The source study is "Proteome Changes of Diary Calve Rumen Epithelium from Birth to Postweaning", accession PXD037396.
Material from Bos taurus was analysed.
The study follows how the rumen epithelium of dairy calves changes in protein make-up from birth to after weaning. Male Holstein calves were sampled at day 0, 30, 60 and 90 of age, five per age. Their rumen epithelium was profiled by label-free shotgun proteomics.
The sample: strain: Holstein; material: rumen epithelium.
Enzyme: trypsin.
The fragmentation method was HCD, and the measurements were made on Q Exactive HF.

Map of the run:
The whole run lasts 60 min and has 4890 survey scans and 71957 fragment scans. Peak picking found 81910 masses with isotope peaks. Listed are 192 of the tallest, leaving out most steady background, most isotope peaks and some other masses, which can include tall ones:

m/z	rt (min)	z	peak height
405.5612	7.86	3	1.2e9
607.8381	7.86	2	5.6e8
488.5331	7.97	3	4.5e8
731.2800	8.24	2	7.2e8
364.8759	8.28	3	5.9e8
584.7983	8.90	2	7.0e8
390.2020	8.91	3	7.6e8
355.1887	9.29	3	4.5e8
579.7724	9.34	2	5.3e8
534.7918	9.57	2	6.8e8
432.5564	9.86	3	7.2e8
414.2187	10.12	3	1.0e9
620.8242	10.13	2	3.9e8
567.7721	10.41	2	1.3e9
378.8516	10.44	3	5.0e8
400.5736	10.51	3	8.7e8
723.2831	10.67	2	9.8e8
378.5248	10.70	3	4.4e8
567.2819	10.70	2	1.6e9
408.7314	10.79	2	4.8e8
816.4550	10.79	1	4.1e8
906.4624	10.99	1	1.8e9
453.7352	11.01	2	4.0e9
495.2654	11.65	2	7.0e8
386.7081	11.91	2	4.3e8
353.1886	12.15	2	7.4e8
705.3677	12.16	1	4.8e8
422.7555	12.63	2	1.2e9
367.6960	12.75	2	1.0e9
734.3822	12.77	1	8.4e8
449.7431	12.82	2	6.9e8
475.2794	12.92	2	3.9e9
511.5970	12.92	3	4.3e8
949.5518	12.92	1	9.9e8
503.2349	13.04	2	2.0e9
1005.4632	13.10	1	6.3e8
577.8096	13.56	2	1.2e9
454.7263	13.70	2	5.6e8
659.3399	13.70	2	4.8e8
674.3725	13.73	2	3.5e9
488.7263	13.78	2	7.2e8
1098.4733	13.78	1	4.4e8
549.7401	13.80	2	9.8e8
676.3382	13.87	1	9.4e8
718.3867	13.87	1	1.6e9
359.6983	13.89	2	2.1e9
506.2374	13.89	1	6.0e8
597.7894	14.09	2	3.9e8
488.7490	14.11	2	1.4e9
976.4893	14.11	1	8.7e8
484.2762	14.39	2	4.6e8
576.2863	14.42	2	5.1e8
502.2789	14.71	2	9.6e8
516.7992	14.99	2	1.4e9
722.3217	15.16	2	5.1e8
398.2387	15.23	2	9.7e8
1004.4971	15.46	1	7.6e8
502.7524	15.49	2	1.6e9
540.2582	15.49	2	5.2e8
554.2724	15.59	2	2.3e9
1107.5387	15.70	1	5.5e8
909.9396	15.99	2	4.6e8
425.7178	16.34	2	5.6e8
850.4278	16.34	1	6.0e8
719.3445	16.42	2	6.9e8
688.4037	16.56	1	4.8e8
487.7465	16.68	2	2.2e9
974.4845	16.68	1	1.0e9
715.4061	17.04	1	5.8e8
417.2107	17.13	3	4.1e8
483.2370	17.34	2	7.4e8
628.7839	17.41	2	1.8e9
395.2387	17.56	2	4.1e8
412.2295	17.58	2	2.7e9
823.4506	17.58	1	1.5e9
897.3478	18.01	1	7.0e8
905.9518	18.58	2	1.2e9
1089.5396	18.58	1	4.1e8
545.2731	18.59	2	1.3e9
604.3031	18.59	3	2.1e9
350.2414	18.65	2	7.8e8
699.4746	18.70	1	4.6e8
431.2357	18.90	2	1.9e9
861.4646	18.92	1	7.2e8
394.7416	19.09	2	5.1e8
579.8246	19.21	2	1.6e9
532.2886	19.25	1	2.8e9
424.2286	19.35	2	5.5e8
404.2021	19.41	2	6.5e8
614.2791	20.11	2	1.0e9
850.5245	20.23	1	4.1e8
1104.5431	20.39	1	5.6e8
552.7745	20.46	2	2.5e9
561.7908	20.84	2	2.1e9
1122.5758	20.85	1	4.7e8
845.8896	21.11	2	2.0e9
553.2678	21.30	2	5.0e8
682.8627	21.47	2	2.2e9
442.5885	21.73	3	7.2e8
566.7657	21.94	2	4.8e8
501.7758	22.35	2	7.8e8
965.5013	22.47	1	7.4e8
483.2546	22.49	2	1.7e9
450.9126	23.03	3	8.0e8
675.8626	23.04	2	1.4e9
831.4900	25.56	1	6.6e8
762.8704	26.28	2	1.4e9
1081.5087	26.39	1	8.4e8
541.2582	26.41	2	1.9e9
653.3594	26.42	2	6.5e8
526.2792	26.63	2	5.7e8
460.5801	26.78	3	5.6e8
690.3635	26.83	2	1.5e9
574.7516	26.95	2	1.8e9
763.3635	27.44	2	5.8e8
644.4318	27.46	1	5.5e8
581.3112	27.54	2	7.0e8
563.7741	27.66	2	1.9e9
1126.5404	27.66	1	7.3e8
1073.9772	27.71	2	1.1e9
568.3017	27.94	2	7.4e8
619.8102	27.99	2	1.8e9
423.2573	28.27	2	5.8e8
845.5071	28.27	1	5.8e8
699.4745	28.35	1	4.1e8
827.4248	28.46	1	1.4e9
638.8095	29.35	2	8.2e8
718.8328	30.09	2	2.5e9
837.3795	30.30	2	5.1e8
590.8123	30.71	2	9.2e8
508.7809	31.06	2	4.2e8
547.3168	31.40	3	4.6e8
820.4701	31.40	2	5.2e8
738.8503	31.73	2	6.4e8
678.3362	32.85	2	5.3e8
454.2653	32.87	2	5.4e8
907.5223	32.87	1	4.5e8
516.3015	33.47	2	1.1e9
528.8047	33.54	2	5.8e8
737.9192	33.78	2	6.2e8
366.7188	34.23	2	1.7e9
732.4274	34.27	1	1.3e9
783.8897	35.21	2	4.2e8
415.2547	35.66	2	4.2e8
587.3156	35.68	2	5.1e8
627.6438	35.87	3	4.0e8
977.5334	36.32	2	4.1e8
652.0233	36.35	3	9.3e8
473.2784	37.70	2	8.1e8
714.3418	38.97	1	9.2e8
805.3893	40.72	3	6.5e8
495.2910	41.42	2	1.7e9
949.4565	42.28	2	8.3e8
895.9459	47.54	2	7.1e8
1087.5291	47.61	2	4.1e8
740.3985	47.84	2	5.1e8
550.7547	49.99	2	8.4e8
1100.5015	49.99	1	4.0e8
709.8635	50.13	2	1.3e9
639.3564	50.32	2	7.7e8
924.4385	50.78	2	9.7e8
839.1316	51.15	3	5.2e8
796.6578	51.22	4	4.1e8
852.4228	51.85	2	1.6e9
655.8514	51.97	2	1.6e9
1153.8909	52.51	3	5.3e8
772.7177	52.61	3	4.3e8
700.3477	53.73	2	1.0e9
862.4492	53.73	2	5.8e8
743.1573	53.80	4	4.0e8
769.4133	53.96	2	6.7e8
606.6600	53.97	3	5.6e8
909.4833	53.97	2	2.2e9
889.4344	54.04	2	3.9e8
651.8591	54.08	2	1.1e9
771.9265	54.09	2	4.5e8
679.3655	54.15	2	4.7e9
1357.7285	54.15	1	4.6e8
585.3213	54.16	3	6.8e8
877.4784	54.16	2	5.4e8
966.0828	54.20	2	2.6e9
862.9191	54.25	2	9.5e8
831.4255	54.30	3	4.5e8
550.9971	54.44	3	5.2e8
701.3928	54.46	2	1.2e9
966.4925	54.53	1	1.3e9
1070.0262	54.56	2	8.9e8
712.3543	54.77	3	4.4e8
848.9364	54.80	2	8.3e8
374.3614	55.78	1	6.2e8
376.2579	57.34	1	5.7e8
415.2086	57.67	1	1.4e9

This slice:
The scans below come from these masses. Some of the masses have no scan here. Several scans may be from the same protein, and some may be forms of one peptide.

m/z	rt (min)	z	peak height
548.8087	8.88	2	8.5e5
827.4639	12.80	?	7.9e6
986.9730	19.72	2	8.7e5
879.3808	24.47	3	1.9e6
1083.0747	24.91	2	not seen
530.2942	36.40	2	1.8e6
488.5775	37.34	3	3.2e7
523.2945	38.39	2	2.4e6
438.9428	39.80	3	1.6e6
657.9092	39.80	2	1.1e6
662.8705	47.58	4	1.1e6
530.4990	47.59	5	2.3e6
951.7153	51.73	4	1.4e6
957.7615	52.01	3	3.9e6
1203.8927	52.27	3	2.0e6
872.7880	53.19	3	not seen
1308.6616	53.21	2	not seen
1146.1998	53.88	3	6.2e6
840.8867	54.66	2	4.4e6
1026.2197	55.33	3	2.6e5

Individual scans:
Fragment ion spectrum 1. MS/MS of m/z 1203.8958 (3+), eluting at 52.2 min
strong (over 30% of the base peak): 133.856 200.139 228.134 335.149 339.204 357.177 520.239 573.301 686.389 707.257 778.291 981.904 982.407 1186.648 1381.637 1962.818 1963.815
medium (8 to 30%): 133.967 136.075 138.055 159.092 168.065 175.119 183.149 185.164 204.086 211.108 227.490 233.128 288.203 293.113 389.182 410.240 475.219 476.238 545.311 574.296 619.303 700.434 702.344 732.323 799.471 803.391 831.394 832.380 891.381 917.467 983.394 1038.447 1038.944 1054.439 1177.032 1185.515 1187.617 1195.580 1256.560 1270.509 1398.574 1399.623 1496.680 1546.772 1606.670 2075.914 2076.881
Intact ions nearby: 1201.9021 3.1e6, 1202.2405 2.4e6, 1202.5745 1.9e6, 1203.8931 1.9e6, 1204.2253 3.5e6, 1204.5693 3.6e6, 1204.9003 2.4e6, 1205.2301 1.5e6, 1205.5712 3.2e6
Candidate: NLEYVTEPIQAYIIPSGDAHQSEYIAPC(+57.02)DC(+57.02)R, probability 0.99
Fragment ions: b2 at 228.13 | y17+i at 1963.82 | b3 at 357.18 | y5 at 707.26 | y17 at 1962.82 | a2 at 200.14 | y17^2+i at 982.41 | y2 at 335.15 | b4 at 520.24 | y17^2 at 981.90 | y6 at 778.29 | internal-PIQAYI at 686.39 | internal-PIQAY at 573.30 | internal-PIQ at 339.20 | internal-PIQA at 410.24 | y1 at 175.12 | y18^2+i at 1038.94 | y10 at 1270.51 | y8 at 1054.44 | b5 at 619.30 | y13 at 1606.67 | internal-EY at 293.11 | b2-NH3 at 211.11 | y18 at 2075.91 | y7 at 891.38 | y11 at 1398.57 | b6-H2O at 702.34 | y18^2 at 1038.45 | Y immonium at 136.08 | b7-NH3 at 832.38 | b7-H2O at 831.39

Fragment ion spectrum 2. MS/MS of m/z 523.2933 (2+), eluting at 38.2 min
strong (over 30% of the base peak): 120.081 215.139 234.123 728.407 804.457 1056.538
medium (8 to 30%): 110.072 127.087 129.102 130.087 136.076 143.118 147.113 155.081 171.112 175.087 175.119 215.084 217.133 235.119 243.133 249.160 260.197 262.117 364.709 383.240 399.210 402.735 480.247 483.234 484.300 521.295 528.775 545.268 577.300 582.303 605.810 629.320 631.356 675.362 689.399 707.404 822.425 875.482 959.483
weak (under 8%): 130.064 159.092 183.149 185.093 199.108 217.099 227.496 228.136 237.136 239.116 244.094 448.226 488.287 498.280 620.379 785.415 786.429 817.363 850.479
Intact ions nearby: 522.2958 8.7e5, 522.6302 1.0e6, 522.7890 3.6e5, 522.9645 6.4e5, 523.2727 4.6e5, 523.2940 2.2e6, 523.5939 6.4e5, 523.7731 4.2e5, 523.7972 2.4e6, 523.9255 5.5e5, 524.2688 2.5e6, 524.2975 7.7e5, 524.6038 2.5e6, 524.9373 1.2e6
Candidate: GLFPFTHVK, probability 0.99
Fragment ions: F immonium at 120.08 | y6 at 728.41 | y6^2 at 364.71 | a2 at 143.12 | y1 at 147.11 | H immonium at 110.07 | y5 at 631.36 | b2 at 171.11 | internal-PFTH at 483.23 | internal-PFTHV at 582.30 | y1-H2O at 129.10 | y3 at 383.24 | y1-NH3 at 130.09 | y7 at 875.48
Probably co-isolated: NFVGPPHFQVIC(+57.02)R (3+, m/z 524.27): y1 at 175.12 | b2 at 262.12 | y5 at 675.36 | y6 at 822.43 | y7 at 959.48 | y8 at 1056.54

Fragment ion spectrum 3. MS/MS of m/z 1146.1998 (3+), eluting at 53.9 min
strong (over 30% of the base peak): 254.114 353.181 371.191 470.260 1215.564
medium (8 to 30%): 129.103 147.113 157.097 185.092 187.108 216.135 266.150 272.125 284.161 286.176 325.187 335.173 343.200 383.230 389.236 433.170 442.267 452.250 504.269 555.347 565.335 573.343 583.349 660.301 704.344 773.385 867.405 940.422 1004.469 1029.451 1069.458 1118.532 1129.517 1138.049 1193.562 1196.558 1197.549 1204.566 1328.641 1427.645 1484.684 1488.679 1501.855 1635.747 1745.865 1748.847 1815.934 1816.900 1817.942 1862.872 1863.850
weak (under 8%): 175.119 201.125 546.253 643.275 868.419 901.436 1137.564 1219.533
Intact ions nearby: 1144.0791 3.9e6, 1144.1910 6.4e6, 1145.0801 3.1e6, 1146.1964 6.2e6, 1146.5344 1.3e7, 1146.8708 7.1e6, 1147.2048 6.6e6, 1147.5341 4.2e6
Candidate: SPSVVISDDEPGYDLNLFC(+57.02)IPNHYAEDLEK, probability 0.99
Fragment ions: y10 at 1215.56 | b5 at 470.26 | b4-H2O at 353.18 | b3-H2O at 254.11 | b4 at 371.19 | internal-PGYD at 433.17 | y20^2 at 1204.57 | b2 at 185.09 | b3 at 272.13 | y13 at 1635.75 | y12 at 1488.68 | a5 at 442.27 | b5-H2O at 452.25 | internal-IPN at 325.19 | a2 at 157.10 | y6 at 704.34 | a4 at 343.20 | b6 at 583.35 | y7 at 867.41 | y11 at 1328.64 | internal-PSV at 284.16 | y8 at 1004.47 | internal-PGYDLN at 660.30 | internal-PSVV at 383.23 | y1 at 147.11 | y10-H2O at 1197.55 | y1-H2O at 129.10 | y24^2 at 1427.65 | y3 at 389.24 | internal-PSV-H2O at 266.15 | y14 at 1748.85 | y4 at 504.27 | y15 at 1862.87 | a6 at 555.35 | internal-SVV at 286.18 | y9 at 1118.53 | b6-H2O at 565.34 | internal-SV at 187.11 | internal-IS at 201.13 | internal-PGYDL at 546.25

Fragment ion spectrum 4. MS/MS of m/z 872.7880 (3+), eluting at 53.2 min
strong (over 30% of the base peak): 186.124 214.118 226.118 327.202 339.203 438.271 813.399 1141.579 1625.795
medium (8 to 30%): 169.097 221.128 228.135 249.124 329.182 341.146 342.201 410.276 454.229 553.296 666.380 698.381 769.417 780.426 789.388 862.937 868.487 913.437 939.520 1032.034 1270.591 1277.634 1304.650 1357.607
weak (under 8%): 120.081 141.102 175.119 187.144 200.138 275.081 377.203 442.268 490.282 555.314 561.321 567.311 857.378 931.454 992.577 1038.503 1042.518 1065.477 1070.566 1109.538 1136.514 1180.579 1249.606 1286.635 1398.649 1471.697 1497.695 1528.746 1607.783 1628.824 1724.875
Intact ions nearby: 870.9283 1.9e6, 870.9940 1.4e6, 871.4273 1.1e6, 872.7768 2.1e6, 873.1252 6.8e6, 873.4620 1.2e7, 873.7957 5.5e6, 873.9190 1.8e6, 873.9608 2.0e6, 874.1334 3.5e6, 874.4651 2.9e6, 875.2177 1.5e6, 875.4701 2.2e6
Candidate: YPSPPVGSVSAPSLPAAEETLEYVR, probability 0.90
Fragment ions: y11 at 1277.63 | y6 at 780.43 | y1 at 175.12 | b11 at 1042.52 | y9 at 1109.54 | y8 at 1038.50 | y15-NH3 at 1628.82 | y10 at 1180.58

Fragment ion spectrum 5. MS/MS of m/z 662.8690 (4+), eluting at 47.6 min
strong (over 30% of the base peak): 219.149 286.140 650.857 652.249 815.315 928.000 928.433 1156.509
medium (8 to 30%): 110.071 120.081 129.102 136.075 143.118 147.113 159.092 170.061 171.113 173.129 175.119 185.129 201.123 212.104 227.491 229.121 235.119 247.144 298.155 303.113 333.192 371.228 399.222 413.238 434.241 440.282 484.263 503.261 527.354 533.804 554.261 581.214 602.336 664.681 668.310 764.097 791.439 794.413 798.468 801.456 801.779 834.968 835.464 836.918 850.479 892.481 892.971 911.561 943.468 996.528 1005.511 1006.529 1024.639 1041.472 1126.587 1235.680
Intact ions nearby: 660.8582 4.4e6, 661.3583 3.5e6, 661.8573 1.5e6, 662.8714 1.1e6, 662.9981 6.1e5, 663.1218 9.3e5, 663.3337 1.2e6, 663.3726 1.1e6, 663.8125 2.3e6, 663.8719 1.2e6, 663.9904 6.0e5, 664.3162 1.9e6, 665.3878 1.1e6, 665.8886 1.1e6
Candidate: VFLALLHADSPAIPHVPARPELER, probability 0.99
Fragment ions: y11^2 at 650.86 | a2 at 219.15 | y17^2 at 928.00 | F immonium at 120.08 | y1 at 175.12 | y16^2 at 892.48 | b2 at 247.14 | y18^3 at 664.68 | y15^2+i at 835.46 | y14^2 at 791.44 | y18^2 at 996.53 | H immonium at 110.07 | y22^3 at 801.46 | y15^2 at 834.97 | y11^3 at 434.24 | y8^2 at 484.26 | y10^2 at 602.34 | y9^2 at 533.80 | y23^3 at 850.48 | b12 at 1235.68

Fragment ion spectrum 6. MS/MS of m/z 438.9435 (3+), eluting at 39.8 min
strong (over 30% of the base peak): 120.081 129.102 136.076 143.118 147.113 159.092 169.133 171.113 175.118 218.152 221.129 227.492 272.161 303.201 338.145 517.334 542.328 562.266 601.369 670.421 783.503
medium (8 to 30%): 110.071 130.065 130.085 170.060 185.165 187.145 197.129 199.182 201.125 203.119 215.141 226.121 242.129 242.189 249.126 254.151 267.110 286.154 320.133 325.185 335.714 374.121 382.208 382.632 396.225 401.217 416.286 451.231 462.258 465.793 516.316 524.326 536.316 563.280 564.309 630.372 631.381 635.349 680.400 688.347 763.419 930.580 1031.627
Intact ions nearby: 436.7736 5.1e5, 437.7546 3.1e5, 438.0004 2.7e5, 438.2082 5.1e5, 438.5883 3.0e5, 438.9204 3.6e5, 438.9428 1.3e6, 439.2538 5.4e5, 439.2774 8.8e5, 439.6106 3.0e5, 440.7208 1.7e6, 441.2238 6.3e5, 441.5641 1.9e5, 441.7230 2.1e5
Candidate: LGLTFLKPQVAK, probability 0.99
Fragment ions: y5 at 542.33 | y1 at 147.11 | y1-H2O at 129.10 | b2 at 171.11 | y6 at 670.42 | a2 at 143.12 | internal-GLT at 272.16 | y7 at 783.50 | F immonium at 120.08 | y11^2 at 601.37 | y2 at 218.15 | y9^2 at 516.32 | y2-NH3 at 201.13 | y8 at 930.58 | internal-PQV at 325.19 | y8^2 at 465.79 | y9 at 1031.63 | y1-NH3 at 130.09 | internal-GLT-H2O at 254.15 | internal-PQVA at 396.23 | y6^2 at 335.71

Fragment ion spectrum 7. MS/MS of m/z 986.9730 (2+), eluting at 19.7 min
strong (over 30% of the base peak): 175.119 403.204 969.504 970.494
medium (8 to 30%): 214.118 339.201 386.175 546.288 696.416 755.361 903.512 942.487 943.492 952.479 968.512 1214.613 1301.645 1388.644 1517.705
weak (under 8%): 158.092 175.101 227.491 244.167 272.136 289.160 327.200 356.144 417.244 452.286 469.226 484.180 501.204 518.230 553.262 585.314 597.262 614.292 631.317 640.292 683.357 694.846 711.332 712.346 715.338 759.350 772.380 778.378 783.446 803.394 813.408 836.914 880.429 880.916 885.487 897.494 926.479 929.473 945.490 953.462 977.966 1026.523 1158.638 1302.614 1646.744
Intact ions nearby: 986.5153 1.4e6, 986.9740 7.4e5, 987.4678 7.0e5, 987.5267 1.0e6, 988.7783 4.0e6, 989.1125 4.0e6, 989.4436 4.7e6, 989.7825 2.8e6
Candidate: VNLEESSGMENSPAGARPK, probability 0.99
Fragment ions: b2 at 214.12 | y14 at 1388.64 | y13 at 1301.65 | y12 at 1214.61 | y7 at 696.42 | y15 at 1517.71 | y10 at 1026.52 | b3 at 327.20 | y9 at 897.49 | y17^2 at 880.43 | y16 at 1646.74 | b7 at 759.35 | y8 at 783.45 | y2 at 244.17 | precursor-H2O^2 at 977.97 | y14^2 at 694.85

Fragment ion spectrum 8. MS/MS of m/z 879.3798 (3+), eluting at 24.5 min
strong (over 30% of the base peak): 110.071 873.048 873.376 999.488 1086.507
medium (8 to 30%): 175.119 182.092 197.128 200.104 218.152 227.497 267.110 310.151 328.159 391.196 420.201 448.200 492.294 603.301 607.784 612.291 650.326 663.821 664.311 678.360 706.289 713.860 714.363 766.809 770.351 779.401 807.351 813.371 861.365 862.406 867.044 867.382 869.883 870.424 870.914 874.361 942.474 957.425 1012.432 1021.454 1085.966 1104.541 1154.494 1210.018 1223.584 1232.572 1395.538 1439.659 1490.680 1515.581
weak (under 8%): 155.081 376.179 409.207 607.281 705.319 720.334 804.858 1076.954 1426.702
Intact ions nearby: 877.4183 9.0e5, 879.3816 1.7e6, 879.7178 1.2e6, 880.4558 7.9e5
Candidate: QAQHEESAEGETDHSGYTGELGFR selected as M+1, probability 0.99
Fragment ions: precursor-NH3^3 at 873.38 | y10 at 1086.51 | y9 at 999.49 | precursor-H2O^3 at 873.05 | H immonium at 110.07 | y7 at 779.40 | y1 at 175.12 | b13-NH3 at 1395.54 | y11 at 1223.58 | y21^2 at 1154.49 | y20^2 at 1085.97 | y11^2 at 612.29 | y15^2 at 813.37 | internal-HE at 267.11 | y19^2 at 1021.45 | b6-NH3 at 706.29 | b3 at 328.16 | y4 at 492.29 | y8 at 942.47 | b4-NH3 at 448.20 | y19-H2O^2 at 1012.43 | y6 at 678.36 | b2-H2O at 182.09 | b14-NH3^2 at 766.81 | y22-NH3^2 at 1210.02 | b2 at 200.10 | y13 at 1439.66 | b3-H2O at 310.15 | y15-NH3^2 at 804.86 | y20-H2O^2 at 1076.95 | y13^2 at 720.33

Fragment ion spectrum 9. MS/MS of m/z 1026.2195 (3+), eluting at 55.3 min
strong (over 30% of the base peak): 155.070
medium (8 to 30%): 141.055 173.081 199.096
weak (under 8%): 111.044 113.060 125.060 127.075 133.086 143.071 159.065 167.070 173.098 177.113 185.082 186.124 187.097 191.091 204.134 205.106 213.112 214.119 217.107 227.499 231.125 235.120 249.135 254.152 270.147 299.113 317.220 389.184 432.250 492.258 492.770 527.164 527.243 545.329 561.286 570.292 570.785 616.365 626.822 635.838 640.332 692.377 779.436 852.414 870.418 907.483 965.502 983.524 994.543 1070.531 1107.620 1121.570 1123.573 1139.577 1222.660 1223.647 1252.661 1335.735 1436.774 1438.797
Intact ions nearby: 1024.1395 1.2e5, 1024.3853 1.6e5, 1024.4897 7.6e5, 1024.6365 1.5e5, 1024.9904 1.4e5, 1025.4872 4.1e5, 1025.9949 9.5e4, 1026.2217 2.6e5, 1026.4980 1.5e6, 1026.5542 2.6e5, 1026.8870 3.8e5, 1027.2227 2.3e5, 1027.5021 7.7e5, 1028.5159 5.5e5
Candidate: SPENVIETISSLLASVTLDLSQYALDIGK, probability 0.90
Fragment ions: y2 at 204.13 | b5 at 527.24 | y13 at 1436.77 | y4 at 432.25 | b11-H2O at 1139.58 | y5 at 545.33 | b12-H2O at 1252.66 | b8 at 870.42 | y7 at 779.44 | y3 at 317.22 | b10 at 1070.53 | b9-H2O at 965.50 | y12 at 1335.74 | b6 at 640.33 | y10 at 1107.62 | b8-H2O at 852.41 | y6 at 616.37 | y2-H2O at 186.12 | y8 at 907.48

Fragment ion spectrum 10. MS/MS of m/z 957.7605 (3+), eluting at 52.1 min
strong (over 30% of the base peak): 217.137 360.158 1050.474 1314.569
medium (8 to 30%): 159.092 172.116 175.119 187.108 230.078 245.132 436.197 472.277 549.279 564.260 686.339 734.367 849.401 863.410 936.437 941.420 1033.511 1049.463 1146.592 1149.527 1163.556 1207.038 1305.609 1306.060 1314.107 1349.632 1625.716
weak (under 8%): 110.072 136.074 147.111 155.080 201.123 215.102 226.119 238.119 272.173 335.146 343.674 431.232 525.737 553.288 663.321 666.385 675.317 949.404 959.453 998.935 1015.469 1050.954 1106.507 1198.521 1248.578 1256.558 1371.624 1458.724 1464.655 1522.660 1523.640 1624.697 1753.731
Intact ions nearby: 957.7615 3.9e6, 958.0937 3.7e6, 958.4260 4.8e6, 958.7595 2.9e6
Candidate: MIDVDSLTDKEC(+57.02)DWLNSYHLTC(+57.02)R, probability 0.99
Fragment ions: a2 at 217.14 | y8 at 1050.47 | b3 at 360.16 | y5 at 686.34 | b2 at 245.13 | y7 at 936.44 | y4 at 549.28 | y9 at 1163.56 | y3 at 436.20 | W immonium at 159.09 | y19^2 at 1207.04 | y10 at 1349.63 | y6 at 849.40 | y1 at 175.12 | y14^2 at 941.42 | y16^2 at 1049.46 | y18^2 at 1149.53 | internal-DV-CO at 187.11 | y15^2 at 998.94 | y5^2 at 343.67 | b13 at 1522.66 | y20^2 at 1256.56 | y13 at 1753.73 | H immonium at 110.07 | y11 at 1464.66 | internal-DV at 215.10 | y19-NH3^2 at 1198.52 | y12 at 1624.70 | y10^2 at 675.32 | Y immonium at 136.07 | y2 at 335.15 | y8^2 at 525.74 | internal-SL at 201.12

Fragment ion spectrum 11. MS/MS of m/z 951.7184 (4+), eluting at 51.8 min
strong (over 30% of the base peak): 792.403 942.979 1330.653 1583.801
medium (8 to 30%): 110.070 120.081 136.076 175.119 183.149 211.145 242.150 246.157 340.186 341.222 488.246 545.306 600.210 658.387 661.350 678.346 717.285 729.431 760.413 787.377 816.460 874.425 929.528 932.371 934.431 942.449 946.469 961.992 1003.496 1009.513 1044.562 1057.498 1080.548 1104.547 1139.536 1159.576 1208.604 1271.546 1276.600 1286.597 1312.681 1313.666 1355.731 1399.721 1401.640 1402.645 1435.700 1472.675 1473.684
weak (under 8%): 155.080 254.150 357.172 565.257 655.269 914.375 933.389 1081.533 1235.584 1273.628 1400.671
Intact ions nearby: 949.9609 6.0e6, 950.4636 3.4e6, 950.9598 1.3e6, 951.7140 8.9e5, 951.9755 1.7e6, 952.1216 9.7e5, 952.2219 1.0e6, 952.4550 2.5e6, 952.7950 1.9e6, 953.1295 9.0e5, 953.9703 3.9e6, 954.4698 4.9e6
Candidate: LQVVQADIASIDSDAVVHPTNTDFYTGGEVGNTLEK, probability 0.60
Fragment ions: b2 at 242.15 | y10 at 1003.50 | y11 at 1104.55 | y6 at 661.35 | Y immonium at 136.08 | F immonium at 120.08 | y7 at 760.41 | b3 at 341.22 | y9 at 946.47 | H immonium at 110.07 | y21^2 at 1139.54

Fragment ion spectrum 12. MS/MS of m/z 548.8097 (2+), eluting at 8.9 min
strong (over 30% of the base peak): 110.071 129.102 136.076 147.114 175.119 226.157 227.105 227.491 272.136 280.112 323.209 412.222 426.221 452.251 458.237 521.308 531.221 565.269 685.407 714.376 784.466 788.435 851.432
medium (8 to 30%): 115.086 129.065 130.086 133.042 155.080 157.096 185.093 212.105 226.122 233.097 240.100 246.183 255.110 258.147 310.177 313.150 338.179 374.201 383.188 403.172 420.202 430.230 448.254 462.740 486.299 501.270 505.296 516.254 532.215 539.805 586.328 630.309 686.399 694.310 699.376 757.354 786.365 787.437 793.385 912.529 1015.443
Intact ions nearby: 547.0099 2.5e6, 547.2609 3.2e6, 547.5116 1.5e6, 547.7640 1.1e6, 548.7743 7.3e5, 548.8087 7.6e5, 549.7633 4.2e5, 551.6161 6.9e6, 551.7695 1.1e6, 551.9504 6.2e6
Candidate: SPQVVKPGER, probability 0.99
Fragment ions: y1 at 175.12 | b4 at 412.22 | y6 at 685.41 | y7 at 784.47 | y4 at 458.24 | y9^2 at 505.30 | b2 at 185.09 | y5 at 586.33 | y8 at 912.53 | precursor-H2O^2 at 539.81 | b3 at 313.15 | a2 at 157.10 | y8-NH3^2 at 448.25

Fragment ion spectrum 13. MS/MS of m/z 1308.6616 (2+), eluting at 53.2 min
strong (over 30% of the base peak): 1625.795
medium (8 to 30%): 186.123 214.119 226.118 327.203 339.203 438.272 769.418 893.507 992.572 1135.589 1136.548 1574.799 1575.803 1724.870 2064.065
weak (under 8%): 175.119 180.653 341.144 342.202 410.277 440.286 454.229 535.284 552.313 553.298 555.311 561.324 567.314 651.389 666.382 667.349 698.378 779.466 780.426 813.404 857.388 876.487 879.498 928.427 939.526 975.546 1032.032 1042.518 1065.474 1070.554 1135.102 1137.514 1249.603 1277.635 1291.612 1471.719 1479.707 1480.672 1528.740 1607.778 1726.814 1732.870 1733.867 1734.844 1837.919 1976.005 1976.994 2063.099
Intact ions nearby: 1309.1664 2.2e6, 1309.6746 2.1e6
Same neutral mass as scan 4, at another charge and at about the same time. Shared peaks include that scan's b11, y1, y6 and y11.
Candidate: YPSPPVGSVSAPSLPAAEETLEYVR, probability 0.90
Fragment ions: y14+i at 1575.80 | y14 at 1574.80 | y16+i at 1733.87 | y22^2 at 1135.10 | y6 at 780.43 | y11 at 1277.64 | y16 at 1732.87 | y19+i at 1976.99 | y19 at 1976.01 | y1 at 175.12 | b11 at 1042.52

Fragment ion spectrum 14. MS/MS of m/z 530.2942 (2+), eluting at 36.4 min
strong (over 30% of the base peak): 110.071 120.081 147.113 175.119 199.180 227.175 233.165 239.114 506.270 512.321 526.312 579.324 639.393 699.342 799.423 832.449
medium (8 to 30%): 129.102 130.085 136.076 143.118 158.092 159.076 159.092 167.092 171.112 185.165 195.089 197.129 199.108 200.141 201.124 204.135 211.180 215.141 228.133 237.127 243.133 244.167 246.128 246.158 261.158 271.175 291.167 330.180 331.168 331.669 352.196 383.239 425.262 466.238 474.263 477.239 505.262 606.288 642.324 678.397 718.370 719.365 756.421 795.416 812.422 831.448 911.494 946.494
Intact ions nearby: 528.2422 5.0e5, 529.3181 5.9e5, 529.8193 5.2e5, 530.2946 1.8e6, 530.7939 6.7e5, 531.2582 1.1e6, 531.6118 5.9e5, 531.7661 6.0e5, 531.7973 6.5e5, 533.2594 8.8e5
Candidate: LFC(+57.02)LTLHR, probability 0.99
Fragment ions: y6 at 799.42 | y1 at 175.12 | H immonium at 110.07 | a2 at 233.17 | F immonium at 120.08 | y5 at 639.39 | y4 at 526.31 | y7 at 946.49 | b2 at 261.16 | internal-TLH at 352.20 | y3 at 425.26 | y1-NH3 at 158.09

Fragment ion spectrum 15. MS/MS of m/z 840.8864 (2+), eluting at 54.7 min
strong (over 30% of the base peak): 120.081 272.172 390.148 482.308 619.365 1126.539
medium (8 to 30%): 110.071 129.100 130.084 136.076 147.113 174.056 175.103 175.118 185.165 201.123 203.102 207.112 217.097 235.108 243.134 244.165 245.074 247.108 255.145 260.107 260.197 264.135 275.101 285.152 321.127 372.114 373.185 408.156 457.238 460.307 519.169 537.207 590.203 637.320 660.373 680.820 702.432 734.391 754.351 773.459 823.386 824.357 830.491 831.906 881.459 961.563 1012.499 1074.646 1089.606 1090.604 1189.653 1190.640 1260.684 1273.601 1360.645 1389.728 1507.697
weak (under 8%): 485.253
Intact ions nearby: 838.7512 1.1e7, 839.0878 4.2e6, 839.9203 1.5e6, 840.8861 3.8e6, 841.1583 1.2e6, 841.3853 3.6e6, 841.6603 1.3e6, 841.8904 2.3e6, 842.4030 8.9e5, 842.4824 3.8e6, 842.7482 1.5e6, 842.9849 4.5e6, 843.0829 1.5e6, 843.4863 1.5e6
Candidate: (+42.01)-MFSFNMFDHPIPR, probability 0.99
Fragment ions: y5 at 619.37 | F immonium at 120.08 | y4 at 482.31 | y2 at 272.17 | y9 at 1126.54 | b3-H2O at 390.15 | b2 at 321.13 | y11 at 1360.65 | y8 at 1012.50 | y7 at 881.46 | y10 at 1273.60 | y1 at 175.12 | y6 at 734.39 | b3 at 408.16 | internal-FS-CO at 207.11 | internal-FS at 235.11 | H immonium at 110.07 | b4-H2O at 537.21 | y10^2 at 637.32 | internal-FS-H2O at 217.10 | y11^2 at 680.82 | y12 at 1507.70 | y12^2 at 754.35 | y2-NH3 at 255.15 | b1 at 174.06

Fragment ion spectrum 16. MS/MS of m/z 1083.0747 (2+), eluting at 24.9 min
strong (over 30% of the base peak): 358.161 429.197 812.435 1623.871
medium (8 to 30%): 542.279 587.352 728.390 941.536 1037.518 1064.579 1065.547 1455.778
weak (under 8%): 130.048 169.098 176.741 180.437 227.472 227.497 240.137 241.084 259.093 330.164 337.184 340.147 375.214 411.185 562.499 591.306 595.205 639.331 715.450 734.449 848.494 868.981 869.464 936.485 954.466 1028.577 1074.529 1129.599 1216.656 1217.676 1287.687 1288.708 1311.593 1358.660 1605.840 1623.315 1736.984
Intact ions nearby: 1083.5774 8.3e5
Candidate: (+42.01)-SEVALPAPAASTSPEKPSAGKK, probability 0.99
Fragment ions: b4 at 429.20 | y17 at 1623.87 | b3 at 358.16 | y17^2 at 812.44 | y15 at 1455.78 | y15^2 at 728.39 | y9 at 941.54 | y6 at 587.35 | b5 at 542.28 | b2-H2O at 241.08 | y13 at 1287.69 | y12 at 1216.66 | a3 at 330.16 | b3-H2O at 340.15 | y10 at 1028.58 | y18 at 1736.98 | y18^2 at 868.98 | y7 at 715.45 | b2 at 259.09 | y17-H2O at 1605.84 | internal-PA at 169.10 | b6 at 639.33 | y11 at 1129.60 | internal-PAPA at 337.18 | b4-H2O at 411.19 | b1 at 130.05

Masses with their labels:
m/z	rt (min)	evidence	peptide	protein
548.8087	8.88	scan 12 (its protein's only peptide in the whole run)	SPQVVKPGER	ADAM17 (rests on one peptide)
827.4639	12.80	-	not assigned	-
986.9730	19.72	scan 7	VNLEESSGMENSPAGARPK	SCFD1
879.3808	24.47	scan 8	QAQHEESAEGETDHSGYTGELGFR selected as M+1	UFD1
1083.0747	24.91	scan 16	(+42.01)-SEVALPAPAASTSPEKPSAGKK	H1-1
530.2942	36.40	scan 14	LFC(+57.02)LTLHR	GCN1
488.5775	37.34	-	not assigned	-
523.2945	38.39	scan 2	GLFPFTHVK	CRKL
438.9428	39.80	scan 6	LGLTFLKPQVAK	TBCD
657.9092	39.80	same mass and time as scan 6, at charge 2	LGLTFLKPQVAK	TBCD
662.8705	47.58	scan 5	VFLALLHADSPAIPHVPARPELER	TBCD
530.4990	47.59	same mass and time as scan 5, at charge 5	VFLALLHADSPAIPHVPARPELER	TBCD
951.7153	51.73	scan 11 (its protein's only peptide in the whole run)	LQVVQADIASIDSDAVVHPTNTDFYTGGEVGNTLEK (uncertain)	MACROH2A1, if the peptide is right (rests on one peptide)
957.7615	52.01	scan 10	MIDVDSLTDKEC(+57.02)DWLNSYHLTC(+57.02)R	XPNPEP1
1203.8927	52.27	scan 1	NLEYVTEPIQAYIIPSGDAHQSEYIAPC(+57.02)DC(+57.02)R	XPNPEP1
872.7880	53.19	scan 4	YPSPPVGSVSAPSLPAAEETLEYVR	CRKL
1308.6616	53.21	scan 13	YPSPPVGSVSAPSLPAAEETLEYVR	CRKL
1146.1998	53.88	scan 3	SPSVVISDDEPGYDLNLFC(+57.02)IPNHYAEDLEK	HPRT1
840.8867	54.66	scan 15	(+42.01)-MFSFNMFDHPIPR	UFD1
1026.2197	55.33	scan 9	SPENVIETISSLLASVTLDLSQYALDIGK	GCN1

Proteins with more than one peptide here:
- Scans 1 and 10: 2 peptides of Xaa-Pro aminopeptidase 1 (XPNPEP1, Q1JPJ2). These scans cover residues 19-49 and 571-593 of its 623 residues.
- Scans 2, 4 and 13: 2 peptides of Crk-like protein (CRKL, A0AAA9RVE1). These scans cover residues 105-129 and 283-291 of its 302 residues.
- Scans 5 and 6: 2 peptides of Tubulin-specific chaperone D (TBCD, Q28205). These scans cover residues 311-322 and 932-955 of its 1199 residues.
- Scans 8 and 15: 2 peptides of Ubiquitin recognition factor in ER-associated degradation protein 1 (UFD1, A0A3Q1N3E8). These scans cover residues 1-13 and 203-226 of its 299 residues.
- Scans 9 and 14: 2 peptides of Stalled ribosome sensor GCN1 (GCN1, A0A3Q1N191). These scans cover residues 67-74 and 287-315 of its 2685 residues.